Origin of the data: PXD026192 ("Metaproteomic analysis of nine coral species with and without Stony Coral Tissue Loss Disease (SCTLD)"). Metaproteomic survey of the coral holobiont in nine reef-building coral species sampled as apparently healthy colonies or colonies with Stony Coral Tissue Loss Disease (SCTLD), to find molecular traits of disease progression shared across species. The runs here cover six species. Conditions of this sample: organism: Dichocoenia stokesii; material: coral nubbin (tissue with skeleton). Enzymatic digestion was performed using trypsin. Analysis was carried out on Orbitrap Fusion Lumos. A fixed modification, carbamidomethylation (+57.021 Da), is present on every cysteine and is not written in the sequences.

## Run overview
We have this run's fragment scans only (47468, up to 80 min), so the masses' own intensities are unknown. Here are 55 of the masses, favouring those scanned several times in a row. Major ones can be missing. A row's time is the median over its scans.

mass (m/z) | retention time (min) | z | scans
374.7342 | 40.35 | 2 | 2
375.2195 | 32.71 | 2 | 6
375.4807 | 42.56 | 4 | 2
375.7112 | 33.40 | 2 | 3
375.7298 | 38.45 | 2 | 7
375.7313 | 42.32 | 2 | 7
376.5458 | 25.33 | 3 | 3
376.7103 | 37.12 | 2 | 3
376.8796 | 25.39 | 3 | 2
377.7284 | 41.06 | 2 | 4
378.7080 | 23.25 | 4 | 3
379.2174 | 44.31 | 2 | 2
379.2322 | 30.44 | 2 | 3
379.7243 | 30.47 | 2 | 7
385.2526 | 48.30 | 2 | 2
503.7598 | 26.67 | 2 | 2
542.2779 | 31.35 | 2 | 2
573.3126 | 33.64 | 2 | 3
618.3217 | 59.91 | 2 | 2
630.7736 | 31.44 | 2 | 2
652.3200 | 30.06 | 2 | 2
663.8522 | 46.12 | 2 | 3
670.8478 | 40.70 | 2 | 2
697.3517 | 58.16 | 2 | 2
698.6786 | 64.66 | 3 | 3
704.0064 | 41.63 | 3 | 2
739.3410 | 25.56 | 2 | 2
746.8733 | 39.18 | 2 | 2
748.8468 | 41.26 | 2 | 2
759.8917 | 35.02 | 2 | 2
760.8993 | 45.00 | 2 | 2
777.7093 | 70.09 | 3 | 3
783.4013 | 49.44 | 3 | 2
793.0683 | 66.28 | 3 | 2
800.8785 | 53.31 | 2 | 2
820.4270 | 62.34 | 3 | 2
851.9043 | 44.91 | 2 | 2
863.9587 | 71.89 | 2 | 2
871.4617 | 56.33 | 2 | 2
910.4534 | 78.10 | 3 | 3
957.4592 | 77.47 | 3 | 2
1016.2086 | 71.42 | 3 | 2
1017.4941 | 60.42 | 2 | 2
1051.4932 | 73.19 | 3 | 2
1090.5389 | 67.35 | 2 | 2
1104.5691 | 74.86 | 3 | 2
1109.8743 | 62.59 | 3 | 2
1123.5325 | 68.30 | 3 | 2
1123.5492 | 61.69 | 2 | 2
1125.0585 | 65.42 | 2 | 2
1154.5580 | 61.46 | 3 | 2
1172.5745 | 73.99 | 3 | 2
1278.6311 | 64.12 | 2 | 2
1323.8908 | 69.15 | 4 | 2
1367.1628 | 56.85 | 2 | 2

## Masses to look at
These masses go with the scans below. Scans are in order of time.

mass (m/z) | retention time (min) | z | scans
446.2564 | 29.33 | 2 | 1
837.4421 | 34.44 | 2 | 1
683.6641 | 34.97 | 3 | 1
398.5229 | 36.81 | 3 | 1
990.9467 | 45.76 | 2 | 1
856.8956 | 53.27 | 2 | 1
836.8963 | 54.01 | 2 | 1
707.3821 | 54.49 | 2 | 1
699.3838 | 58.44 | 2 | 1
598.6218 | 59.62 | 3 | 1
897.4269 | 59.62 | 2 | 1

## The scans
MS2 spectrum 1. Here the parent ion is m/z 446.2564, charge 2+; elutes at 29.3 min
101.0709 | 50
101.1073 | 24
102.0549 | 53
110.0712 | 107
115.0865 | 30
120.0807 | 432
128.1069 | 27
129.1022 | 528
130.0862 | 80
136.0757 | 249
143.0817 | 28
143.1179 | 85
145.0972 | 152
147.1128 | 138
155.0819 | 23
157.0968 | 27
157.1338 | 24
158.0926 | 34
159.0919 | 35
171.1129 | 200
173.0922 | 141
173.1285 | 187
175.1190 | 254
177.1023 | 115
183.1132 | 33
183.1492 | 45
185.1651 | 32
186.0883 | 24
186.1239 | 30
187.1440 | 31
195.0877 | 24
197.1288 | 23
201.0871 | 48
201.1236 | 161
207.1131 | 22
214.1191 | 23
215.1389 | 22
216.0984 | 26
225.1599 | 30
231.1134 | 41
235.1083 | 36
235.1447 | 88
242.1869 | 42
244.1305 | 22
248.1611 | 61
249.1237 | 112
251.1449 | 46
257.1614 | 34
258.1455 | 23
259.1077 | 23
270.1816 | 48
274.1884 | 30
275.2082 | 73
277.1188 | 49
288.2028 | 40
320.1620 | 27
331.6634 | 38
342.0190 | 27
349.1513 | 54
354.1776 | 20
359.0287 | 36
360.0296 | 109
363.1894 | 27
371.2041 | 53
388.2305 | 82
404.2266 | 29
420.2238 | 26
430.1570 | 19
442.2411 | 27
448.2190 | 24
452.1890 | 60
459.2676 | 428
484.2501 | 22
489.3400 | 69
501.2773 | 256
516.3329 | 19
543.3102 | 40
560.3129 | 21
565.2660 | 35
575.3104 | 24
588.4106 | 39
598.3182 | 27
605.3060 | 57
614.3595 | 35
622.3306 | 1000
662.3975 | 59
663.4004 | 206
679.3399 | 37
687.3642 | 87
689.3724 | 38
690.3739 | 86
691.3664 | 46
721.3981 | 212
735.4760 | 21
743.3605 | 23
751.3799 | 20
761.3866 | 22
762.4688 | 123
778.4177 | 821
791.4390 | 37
Shortlist:
* LGVYANVR (0.99)
Peak assignments:
  129.1022 internal-GV-CO
  136.0757 Y immonium
  143.1179 a2
  157.0968 internal-GV
  158.0926 y1-NH3
  171.1129 b2
  175.1190 y1
  186.0883 internal-AN
  186.1239 internal-NV-CO
  207.1131 internal-YA-CO
  214.1191 internal-NV
  235.1083 internal-YA
  242.1869 a3
  257.1614 y2-NH3
  270.1816 b3
  274.1884 y2
  320.1620 internal-GVY
  349.1513 internal-YAN
  371.2041 y3-NH3
  388.2305 y3
  442.2411 y4-NH3
  448.2190 internal-VYAN
  459.2676 y4
  605.3060 y5-NH3
  622.3306 y5
  721.3981 y6
  778.4177 y7

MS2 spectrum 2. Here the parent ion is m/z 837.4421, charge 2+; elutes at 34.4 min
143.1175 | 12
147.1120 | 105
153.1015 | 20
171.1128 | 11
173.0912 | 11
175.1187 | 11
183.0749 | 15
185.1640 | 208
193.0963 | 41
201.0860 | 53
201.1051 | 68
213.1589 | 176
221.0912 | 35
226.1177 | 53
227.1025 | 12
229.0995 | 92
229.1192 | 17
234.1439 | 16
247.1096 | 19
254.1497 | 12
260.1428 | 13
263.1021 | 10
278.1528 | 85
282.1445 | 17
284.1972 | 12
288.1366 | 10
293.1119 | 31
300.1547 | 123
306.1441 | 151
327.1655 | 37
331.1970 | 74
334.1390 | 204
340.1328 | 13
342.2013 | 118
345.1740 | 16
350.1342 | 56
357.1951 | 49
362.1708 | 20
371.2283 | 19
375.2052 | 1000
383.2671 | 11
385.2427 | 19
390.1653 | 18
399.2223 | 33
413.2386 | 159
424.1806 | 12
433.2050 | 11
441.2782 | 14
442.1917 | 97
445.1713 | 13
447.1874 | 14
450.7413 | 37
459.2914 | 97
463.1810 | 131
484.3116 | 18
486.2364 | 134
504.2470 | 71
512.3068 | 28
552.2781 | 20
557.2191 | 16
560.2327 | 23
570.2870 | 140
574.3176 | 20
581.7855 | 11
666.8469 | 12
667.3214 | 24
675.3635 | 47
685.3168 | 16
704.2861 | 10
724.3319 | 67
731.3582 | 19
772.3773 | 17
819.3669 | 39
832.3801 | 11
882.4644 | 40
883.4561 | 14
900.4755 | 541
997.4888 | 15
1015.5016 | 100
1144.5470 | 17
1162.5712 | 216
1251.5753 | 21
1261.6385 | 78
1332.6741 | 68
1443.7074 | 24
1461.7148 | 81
Shortlist:
* LVEAVFDPQTDKPSK (0.99)
Peak assignments:
  143.1175 internal-AV-CO
  147.1120 y1
  171.1128 internal-AV
  173.0912 internal-EA-CO
  183.0749 internal-EA-H2O
  185.1640 a2
  201.0860 internal-EA
  213.1589 b2
  226.1177 internal-PQ
  229.1192 internal-VE
  234.1439 y2
  263.1021 internal-FD
  282.1445 internal-VEA-H2O
  300.1547 internal-VEA
  327.1655 internal-PQT
  331.1970 y3
  342.2013 b3
  345.1740 internal-TDK
  362.1708 internal-VFD
  385.2427 a4
  399.2223 internal-VEAV
  413.2386 b4
  433.2050 internal-AVFD
  441.2782 y4-H2O
  442.1917 internal-DPQT
  450.7413 y8^2
  459.2914 y4
  484.3116 a5
  512.3068 b5
  570.2870 internal-PQTDK
  574.3176 y5
  581.7855 y10^2
  666.8469 y12^2
  675.3635 y6
  731.3582 y13^2
  772.3773 y14-NH3^2
  882.4644 y8-H2O
  883.4561 y8-NH3
  900.4755 y8
  997.4888 y9-H2O
  1015.5016 y9
  1162.5712 y10
  1261.6385 y11
  1332.6741 y12
  1443.7074 y13-H2O
  1461.7148 y13

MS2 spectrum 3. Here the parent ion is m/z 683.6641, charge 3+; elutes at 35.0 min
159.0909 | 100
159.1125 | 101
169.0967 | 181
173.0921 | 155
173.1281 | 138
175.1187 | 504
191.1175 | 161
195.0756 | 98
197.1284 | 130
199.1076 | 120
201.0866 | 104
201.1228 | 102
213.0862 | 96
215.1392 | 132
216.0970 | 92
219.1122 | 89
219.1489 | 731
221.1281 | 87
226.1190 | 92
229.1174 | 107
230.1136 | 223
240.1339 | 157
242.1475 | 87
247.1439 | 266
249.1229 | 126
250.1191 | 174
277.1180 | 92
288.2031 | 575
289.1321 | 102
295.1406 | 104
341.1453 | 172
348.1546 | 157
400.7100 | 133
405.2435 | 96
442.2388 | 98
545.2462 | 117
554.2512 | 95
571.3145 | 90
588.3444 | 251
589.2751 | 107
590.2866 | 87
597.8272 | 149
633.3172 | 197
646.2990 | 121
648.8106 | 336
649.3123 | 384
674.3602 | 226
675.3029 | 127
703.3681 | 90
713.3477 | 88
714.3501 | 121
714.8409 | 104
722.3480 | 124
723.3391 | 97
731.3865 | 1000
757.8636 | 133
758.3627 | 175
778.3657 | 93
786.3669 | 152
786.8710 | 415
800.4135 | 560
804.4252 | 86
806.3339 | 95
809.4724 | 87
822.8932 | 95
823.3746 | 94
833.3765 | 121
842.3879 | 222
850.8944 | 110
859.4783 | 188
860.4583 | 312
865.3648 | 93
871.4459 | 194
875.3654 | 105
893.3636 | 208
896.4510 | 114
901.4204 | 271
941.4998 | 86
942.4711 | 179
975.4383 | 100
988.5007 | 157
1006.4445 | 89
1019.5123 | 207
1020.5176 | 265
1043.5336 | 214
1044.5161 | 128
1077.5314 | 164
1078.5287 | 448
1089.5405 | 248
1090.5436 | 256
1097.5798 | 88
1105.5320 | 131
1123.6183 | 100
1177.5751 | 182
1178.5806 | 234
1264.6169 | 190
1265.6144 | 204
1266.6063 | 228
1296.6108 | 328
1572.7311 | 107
Shortlist:
* RGDLM(ox)GCSITAAPN(deam)QIEAK (0.95)
Peak assignments:
  201.1228 y2-NH3
  295.1406 b5^2
  400.7100 y7^2
  442.2388 b4
  545.2462 b10-H2O^2
  554.2512 b10^2
  571.3145 y5-NH3
  588.3444 y5
  589.2751 b5
  646.2990 b6
  703.3681 y6
  722.3480 y14-NH3^2
  800.4135 y7
  806.3339 b7
  865.3648 a8
  871.4459 y8
  875.3654 b8-H2O
  893.3636 b8
  942.4711 y9
  1006.4445 b9
  1043.5336 y10

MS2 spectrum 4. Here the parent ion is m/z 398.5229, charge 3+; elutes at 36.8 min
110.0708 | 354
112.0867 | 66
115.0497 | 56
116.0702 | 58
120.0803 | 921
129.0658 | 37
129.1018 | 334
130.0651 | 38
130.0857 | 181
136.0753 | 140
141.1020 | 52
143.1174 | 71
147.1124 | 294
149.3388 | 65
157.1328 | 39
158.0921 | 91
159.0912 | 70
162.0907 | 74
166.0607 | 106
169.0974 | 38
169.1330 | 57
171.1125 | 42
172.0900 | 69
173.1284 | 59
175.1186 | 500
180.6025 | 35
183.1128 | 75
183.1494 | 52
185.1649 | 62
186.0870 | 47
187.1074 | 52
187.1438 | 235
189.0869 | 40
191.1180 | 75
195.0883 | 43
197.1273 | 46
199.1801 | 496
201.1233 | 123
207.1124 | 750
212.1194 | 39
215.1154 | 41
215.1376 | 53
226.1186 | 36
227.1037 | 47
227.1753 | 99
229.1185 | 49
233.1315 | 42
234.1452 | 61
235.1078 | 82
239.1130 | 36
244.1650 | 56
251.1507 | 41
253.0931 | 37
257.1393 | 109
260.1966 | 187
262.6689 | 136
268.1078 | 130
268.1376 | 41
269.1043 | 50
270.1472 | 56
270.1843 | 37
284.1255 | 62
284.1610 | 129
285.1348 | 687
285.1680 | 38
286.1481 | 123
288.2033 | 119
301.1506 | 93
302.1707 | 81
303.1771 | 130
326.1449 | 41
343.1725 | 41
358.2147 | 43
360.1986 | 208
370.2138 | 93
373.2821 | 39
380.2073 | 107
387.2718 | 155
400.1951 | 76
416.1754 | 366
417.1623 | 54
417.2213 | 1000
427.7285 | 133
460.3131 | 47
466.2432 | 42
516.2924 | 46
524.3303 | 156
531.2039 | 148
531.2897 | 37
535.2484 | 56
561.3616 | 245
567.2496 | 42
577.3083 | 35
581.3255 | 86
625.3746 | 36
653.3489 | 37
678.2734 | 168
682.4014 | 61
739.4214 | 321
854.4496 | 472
Shortlist:
* FHMFDVGGQR (0.99)
Peak assignments:
  110.0708 H immonium
  112.0867 R-NH3 immonium
  120.0803 F immonium
  158.0921 y1-NH3
  172.0900 y3-NH3^2
  175.1186 y1
  180.6025 y3^2
  257.1393 a2
  285.1348 b2
  285.1680 y2-H2O
  286.1481 y2-NH3
  303.1771 y2
  343.1725 y3-NH3
  360.1986 y3
  400.1951 y4-NH3
  416.1754 b3
  417.2213 y4
  516.2924 y5
  531.2039 internal-HMFD
  678.2734 b5

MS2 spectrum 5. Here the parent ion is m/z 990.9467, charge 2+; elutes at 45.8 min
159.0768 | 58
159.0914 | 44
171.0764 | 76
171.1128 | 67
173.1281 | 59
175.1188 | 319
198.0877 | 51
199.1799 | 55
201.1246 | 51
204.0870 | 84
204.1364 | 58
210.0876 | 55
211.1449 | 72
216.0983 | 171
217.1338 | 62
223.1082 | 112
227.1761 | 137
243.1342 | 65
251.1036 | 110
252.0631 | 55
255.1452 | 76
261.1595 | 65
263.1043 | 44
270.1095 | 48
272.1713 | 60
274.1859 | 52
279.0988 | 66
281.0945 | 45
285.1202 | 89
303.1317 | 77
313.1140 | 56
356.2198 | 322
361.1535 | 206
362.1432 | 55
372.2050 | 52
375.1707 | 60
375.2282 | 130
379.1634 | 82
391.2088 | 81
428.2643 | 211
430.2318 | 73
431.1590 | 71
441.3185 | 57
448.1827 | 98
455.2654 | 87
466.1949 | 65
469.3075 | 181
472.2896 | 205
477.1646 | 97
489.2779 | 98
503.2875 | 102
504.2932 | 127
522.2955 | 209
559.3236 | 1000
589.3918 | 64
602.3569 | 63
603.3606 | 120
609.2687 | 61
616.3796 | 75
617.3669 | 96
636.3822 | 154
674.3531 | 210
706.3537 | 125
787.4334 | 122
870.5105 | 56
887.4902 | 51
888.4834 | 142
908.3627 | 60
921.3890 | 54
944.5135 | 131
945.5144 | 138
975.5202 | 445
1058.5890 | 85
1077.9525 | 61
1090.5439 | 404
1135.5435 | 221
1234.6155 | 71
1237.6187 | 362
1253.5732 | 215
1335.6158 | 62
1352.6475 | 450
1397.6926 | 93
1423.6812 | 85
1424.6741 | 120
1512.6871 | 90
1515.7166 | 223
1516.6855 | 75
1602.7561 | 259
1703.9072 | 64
Shortlist:
* FSQSYDYDSTLDSPTVR (0.99)
Peak assignments:
  175.1188 y1
  274.1859 y2
  285.1202 internal-SQS-H2O
  303.1317 internal-SQS
  361.1535 internal-QSY-H2O
  375.2282 y3
  379.1634 internal-QSY
  455.2654 y4-NH3
  466.1949 internal-SQSY
  472.2896 y4
  559.3236 y5
  674.3531 y6
  787.4334 y7
  888.4834 y8
  975.5202 y9
  1090.5439 y10

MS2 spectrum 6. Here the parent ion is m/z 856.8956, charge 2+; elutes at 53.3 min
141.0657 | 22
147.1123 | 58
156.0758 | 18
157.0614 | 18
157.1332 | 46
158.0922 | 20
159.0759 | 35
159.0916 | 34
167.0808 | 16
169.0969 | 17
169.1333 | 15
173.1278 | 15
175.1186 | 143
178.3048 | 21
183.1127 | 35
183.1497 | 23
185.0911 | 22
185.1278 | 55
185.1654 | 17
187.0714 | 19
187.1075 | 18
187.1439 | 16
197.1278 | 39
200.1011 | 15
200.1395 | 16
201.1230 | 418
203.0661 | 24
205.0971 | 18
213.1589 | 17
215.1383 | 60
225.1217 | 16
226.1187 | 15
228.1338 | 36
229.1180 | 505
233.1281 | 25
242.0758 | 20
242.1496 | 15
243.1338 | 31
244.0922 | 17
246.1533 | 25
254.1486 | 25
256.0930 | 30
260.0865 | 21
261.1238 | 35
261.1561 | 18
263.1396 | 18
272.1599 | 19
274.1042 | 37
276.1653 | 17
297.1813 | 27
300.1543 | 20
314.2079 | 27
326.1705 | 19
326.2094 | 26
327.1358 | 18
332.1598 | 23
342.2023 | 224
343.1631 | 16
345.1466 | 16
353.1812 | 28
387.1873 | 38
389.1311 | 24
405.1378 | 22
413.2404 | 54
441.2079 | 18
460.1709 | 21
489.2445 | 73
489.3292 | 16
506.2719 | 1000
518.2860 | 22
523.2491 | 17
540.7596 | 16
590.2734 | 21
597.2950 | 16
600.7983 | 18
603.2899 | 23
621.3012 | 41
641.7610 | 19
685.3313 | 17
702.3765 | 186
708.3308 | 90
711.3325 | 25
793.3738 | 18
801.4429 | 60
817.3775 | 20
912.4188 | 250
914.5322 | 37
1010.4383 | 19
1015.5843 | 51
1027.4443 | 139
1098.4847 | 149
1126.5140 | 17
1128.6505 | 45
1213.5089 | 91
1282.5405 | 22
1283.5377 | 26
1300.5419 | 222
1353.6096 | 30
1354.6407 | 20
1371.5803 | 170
Shortlist:
* DLLASDADGFSDPYAR (0.99)
Peak assignments:
  141.0657 internal-AS-H2O
  157.1332 internal-LA-CO
  158.0922 y1-NH3
  159.0759 internal-AS
  175.1186 y1
  185.1278 internal-LA
  187.0714 internal-DA
  201.1230 a2
  203.0661 internal-SD
  205.0971 internal-GF
  229.1180 b2
  233.1281 internal-PY-CO
  244.0922 internal-ADG
  246.1533 y2
  254.1486 internal-LAS-H2O
  256.0930 internal-ASD-H2O
  261.1238 internal-PY
  272.1599 internal-LAS
  274.1042 internal-ASD
  314.2079 a3
  332.1598 internal-PYA
  342.2023 b3
  387.1873 internal-LASD
  389.1311 internal-SDAD
  413.2404 b4
  489.2445 y4-NH3
  506.2719 y4
  603.2899 y5-H2O
  621.3012 y5
  708.3308 y6
  912.4188 y8
  1027.4443 y9
  1098.4847 y10
  1213.5089 y11
  1282.5405 y12-H2O
  1283.5377 y12-H2O M+1
  1300.5419 y12
  1371.5803 y13

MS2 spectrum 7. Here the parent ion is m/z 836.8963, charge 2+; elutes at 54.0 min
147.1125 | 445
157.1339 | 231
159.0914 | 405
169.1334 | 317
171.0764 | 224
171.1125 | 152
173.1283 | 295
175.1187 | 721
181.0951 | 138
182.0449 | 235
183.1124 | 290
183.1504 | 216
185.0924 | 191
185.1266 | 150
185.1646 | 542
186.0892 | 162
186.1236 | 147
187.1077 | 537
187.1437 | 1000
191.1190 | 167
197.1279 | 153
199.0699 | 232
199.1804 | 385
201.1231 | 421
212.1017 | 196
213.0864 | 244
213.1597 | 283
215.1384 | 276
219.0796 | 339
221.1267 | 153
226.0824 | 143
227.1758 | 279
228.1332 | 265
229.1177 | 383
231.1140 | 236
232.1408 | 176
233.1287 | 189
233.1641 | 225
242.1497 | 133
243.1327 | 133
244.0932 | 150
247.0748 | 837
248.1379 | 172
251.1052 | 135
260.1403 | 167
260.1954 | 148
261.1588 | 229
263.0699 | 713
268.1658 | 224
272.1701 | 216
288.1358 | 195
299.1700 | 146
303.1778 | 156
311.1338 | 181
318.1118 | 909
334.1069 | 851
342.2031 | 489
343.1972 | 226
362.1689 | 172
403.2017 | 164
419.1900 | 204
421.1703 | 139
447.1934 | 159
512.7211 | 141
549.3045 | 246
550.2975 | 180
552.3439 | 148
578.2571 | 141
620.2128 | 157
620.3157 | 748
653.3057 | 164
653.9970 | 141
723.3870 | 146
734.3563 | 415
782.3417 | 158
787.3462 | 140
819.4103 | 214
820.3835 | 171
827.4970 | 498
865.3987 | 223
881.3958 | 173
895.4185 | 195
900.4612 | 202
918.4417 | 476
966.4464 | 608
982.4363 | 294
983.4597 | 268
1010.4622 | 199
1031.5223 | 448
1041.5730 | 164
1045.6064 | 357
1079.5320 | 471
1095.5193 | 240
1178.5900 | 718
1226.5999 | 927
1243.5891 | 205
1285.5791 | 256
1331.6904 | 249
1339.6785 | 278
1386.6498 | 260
Shortlist:
* DM(ox)AIFITMNPGYAGR (0.99)
Peak assignments:
  175.1187 y1
  199.0699 b2-CH4SO
  232.1408 y2
  263.0699 b2
  303.1778 y3
  334.1069 b3
  447.1934 b4
  620.3157 y6
  734.3563 y7
  865.3987 y8
  966.4464 y9
  1079.5320 y10
  1226.5999 y11
  1339.6785 y12

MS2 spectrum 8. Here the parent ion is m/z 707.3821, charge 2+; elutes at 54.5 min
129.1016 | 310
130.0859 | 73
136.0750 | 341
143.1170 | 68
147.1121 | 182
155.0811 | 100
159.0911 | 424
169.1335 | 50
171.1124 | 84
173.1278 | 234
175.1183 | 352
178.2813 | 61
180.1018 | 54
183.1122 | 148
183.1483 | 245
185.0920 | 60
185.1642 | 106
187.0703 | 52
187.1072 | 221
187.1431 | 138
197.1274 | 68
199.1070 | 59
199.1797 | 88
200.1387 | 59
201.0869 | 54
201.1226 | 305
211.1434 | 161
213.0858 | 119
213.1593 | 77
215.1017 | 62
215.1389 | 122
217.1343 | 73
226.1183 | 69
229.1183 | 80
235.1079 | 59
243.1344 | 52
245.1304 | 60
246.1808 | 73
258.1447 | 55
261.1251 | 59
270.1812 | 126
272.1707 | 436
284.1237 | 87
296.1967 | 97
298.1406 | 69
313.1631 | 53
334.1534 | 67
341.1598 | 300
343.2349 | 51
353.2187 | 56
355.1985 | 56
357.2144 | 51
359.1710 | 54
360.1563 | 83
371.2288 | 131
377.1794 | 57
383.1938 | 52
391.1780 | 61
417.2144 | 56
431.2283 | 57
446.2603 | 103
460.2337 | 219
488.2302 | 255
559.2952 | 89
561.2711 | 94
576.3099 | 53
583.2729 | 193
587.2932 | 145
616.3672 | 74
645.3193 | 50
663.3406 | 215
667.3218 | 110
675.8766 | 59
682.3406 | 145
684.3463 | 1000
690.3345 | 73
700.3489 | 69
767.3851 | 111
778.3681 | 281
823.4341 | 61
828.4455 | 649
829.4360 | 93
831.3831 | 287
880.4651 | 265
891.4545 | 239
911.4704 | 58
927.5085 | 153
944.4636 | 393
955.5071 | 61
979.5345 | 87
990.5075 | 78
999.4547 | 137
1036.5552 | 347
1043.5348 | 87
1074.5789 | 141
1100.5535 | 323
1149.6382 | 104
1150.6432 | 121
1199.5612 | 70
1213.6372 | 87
Shortlist:
* VTLGVLM(ox)PPWER (0.99)
Peak assignments:
  159.0911 W immonium
  173.1278 a2
  175.1183 y1
  183.1122 b2-H2O
  201.1226 b2
  270.1812 internal-LGV
  296.1967 b3-H2O
  343.2349 a4
  353.2187 b4-H2O
  371.2288 b4
  417.2144 internal-GVLM(ox)
  587.2932 y4
  667.3218 y5-NH3
  684.3463 y5
  767.3851 y6-CH4SO
  831.3831 y6
  880.4651 y7-CH4SO
  944.4636 y7
  979.5345 y8-CH4SO
  1036.5552 y9-CH4SO
  1043.5348 y8
  1100.5535 y9
  1149.6382 y10-CH4SO
  1150.6432 y10-CH4SO M+1
  1213.6372 y10

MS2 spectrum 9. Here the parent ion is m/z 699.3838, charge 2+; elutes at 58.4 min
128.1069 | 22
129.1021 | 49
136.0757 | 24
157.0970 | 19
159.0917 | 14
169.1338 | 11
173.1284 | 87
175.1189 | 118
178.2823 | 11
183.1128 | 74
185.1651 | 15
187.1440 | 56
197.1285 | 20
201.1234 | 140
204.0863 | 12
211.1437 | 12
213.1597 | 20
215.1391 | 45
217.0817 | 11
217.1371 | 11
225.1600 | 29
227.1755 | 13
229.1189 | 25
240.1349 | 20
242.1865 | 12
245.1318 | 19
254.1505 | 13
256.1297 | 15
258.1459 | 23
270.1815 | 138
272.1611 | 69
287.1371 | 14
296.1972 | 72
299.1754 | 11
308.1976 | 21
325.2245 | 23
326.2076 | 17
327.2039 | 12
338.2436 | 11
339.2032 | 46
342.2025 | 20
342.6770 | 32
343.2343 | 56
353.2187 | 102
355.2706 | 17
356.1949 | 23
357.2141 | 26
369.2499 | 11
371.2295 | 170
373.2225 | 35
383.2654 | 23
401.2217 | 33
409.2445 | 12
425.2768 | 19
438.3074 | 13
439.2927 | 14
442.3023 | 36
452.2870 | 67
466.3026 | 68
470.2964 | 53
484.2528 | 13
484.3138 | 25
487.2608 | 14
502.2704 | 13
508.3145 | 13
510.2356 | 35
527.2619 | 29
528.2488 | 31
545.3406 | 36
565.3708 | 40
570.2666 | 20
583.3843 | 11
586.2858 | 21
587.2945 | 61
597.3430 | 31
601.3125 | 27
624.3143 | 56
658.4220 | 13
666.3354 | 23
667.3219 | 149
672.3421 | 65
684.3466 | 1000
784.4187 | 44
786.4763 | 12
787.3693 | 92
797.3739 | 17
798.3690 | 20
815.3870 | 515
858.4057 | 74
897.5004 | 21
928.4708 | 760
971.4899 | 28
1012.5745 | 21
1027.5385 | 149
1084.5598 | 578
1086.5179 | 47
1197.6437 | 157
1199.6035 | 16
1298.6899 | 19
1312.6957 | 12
Compared with scan 8, this peptide measures about 16.00 Da lighter. The peaks in common include that scan's b2, b4, y1, y4 and y5. Shifted by that mass: that scan's y6 to 815.3870, y7 to 928.4708, y8 to 1027.5385, y9 to 1084.5598, y10 to 1197.6437.
Shortlist:
* VTLGVLMPPWER (0.99)
Peak assignments:
  129.1021 internal-GV-CO
  157.0970 internal-GV
  159.0917 W immonium
  173.1284 a2
  175.1189 y1
  183.1128 b2-H2O
  185.1651 internal-VL-CO
  187.1440 internal-TL-CO
  197.1285 internal-TL-H2O
  201.1234 b2
  213.1597 internal-VL
  215.1391 internal-TL
  217.1371 internal-LM-CO
  245.1318 internal-LM
  254.1505 internal-TLG-H2O
  270.1815 internal-LGV
  272.1611 internal-TLG
  287.1371 y2-NH3
  296.1972 b3-H2O
  343.2343 a4
  353.2187 b4-H2O
  371.2295 b4
  383.2654 internal-LGVL
  401.2217 internal-GVLM
  442.3023 a5
  452.2870 b5-H2O
  470.2964 b5
  510.2356 internal-PPWE
  565.3708 b6-H2O
  570.2666 y4-NH3
  583.3843 b6
  587.2945 y4
  666.3354 y5-H2O
  667.3219 y5-NH3
  684.3466 y5
  797.3739 y6-H2O
  815.3870 y6
  928.4708 y7
  1027.5385 y8
  1084.5598 y9
  1197.6437 y10
  1298.6899 y11

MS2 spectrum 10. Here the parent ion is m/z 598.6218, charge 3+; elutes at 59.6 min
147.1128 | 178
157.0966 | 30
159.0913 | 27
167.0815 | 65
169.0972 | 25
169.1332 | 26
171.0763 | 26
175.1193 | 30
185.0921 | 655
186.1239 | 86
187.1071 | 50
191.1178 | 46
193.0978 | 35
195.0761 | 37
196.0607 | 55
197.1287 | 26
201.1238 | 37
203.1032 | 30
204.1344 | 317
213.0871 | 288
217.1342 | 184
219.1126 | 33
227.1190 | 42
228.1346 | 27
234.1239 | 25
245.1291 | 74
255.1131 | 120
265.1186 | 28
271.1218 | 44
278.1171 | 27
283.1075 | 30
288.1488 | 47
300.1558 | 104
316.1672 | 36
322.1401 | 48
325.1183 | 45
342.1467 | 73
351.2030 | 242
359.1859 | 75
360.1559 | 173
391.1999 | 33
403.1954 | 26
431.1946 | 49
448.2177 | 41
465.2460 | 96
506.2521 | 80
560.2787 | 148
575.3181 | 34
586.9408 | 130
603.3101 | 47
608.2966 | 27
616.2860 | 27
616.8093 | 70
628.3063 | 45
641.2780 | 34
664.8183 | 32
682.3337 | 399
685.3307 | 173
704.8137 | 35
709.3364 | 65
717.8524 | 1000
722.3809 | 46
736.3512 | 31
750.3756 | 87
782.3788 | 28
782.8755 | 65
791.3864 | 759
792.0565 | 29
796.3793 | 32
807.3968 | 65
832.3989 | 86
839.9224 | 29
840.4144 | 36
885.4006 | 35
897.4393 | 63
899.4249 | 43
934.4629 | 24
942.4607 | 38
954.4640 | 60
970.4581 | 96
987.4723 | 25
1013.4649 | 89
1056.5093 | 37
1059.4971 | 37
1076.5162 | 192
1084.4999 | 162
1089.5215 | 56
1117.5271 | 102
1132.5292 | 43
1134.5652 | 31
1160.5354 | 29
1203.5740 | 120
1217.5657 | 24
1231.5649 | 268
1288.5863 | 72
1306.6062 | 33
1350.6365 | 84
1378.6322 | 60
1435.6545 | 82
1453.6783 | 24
Shortlist:
* DPFAMRPFFGYNFGK (0.99)
Peak assignments:
  147.1128 y1
  185.0921 a2
  186.1239 y2-H2O
  187.1071 y2-NH3
  191.1178 internal-FA-CO
  195.0761 b2-H2O
  204.1344 y2
  213.0871 b2
  217.1342 internal-PF-CO
  219.1126 internal-FA
  245.1291 internal-PF
  288.1488 internal-MR
  316.1672 internal-PFA
  342.1467 b3-H2O
  351.2030 y3
  359.1859 internal-AMR
  360.1559 b3
  403.1954 a4
  431.1946 b4
  448.2177 y4-NH3
  465.2460 y4
  506.2521 internal-FAMR
  560.2787 y14^3
  603.3101 internal-PFAMR
  608.2966 y10-NH3^2
  616.8093 y10^2
  628.3063 y5
  682.3337 y11^2
  685.3307 y6
  709.3364 y12-NH3^2
  717.8524 y12^2
  782.8755 y13-NH3^2
  791.3864 y13^2
  832.3989 y7
  1059.4971 y9-NH3
  1076.5162 y9

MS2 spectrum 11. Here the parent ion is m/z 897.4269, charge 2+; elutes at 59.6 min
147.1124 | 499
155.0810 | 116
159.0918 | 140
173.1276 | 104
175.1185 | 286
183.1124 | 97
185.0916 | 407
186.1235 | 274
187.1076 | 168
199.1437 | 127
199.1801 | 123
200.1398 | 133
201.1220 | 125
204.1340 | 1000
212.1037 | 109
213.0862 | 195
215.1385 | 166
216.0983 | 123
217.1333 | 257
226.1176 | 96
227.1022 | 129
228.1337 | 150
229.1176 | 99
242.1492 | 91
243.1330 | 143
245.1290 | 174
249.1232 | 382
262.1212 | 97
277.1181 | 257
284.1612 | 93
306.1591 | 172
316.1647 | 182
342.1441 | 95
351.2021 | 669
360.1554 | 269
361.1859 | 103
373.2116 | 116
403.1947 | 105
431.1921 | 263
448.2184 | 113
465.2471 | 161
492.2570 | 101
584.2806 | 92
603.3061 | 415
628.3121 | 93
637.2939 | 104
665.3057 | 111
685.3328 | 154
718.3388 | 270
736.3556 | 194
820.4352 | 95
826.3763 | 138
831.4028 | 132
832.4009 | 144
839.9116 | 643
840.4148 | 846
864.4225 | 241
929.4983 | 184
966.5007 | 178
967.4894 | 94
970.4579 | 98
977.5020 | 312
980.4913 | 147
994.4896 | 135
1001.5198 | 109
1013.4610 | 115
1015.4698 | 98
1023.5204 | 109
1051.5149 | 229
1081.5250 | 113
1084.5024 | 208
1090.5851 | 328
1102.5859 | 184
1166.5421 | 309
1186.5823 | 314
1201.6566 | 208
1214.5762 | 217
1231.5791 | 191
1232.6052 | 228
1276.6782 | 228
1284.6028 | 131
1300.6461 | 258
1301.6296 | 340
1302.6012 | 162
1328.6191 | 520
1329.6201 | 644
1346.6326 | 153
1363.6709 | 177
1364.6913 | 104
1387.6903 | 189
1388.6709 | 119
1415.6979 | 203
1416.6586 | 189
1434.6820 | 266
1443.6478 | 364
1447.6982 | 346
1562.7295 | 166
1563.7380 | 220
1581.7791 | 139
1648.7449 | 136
The same neutral mass as scan 10, in a different charge state and at about the same time. The peaks in common include scan 10's b4, y1, y2, y3, y4, y5, y6 and y7.
Shortlist:
* DPFAMRPFFGYNFGK (0.99)
Peak assignments:
  147.1124 y1
  185.0916 a2
  186.1235 y2-H2O
  187.1076 y2-NH3
  204.1340 y2
  213.0862 b2
  316.1647 internal-PFA
  342.1441 b3-H2O
  351.2021 y3
  360.1554 b3
  403.1947 a4
  431.1921 b4
  448.2184 y4-NH3
  465.2471 y4
  603.3061 internal-PFAMR
  628.3121 y5
  665.3057 b11^2
  685.3328 y6
  718.3388 b6
  831.4028 y14-NH3^2
  832.4009 y7
  839.9116 y14^2
  840.4148 y14^2 M+1
  1166.5421 b10
  1232.6052 y10
  1329.6201 b11
  1346.6326 y11-NH3
  1363.6709 y11
  1434.6820 y12
  1443.6478 b12
  1581.7791 y13

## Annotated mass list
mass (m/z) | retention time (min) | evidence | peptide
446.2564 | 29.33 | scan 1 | LGVYANVR
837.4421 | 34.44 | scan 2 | LVEAVFDPQTDKPSK
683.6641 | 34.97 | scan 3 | RGDLM(ox)GCSITAAPN(deam)QIEAK
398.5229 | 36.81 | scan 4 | FHMFDVGGQR
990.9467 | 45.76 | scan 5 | FSQSYDYDSTLDSPTVR
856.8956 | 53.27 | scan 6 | DLLASDADGFSDPYAR
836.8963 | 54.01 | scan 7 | DM(ox)AIFITMNPGYAGR
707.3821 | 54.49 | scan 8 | VTLGVLM(ox)PPWER
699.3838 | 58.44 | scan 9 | VTLGVLMPPWER
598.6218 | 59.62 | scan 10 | DPFAMRPFFGYNFGK
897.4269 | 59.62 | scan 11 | DPFAMRPFFGYNFGK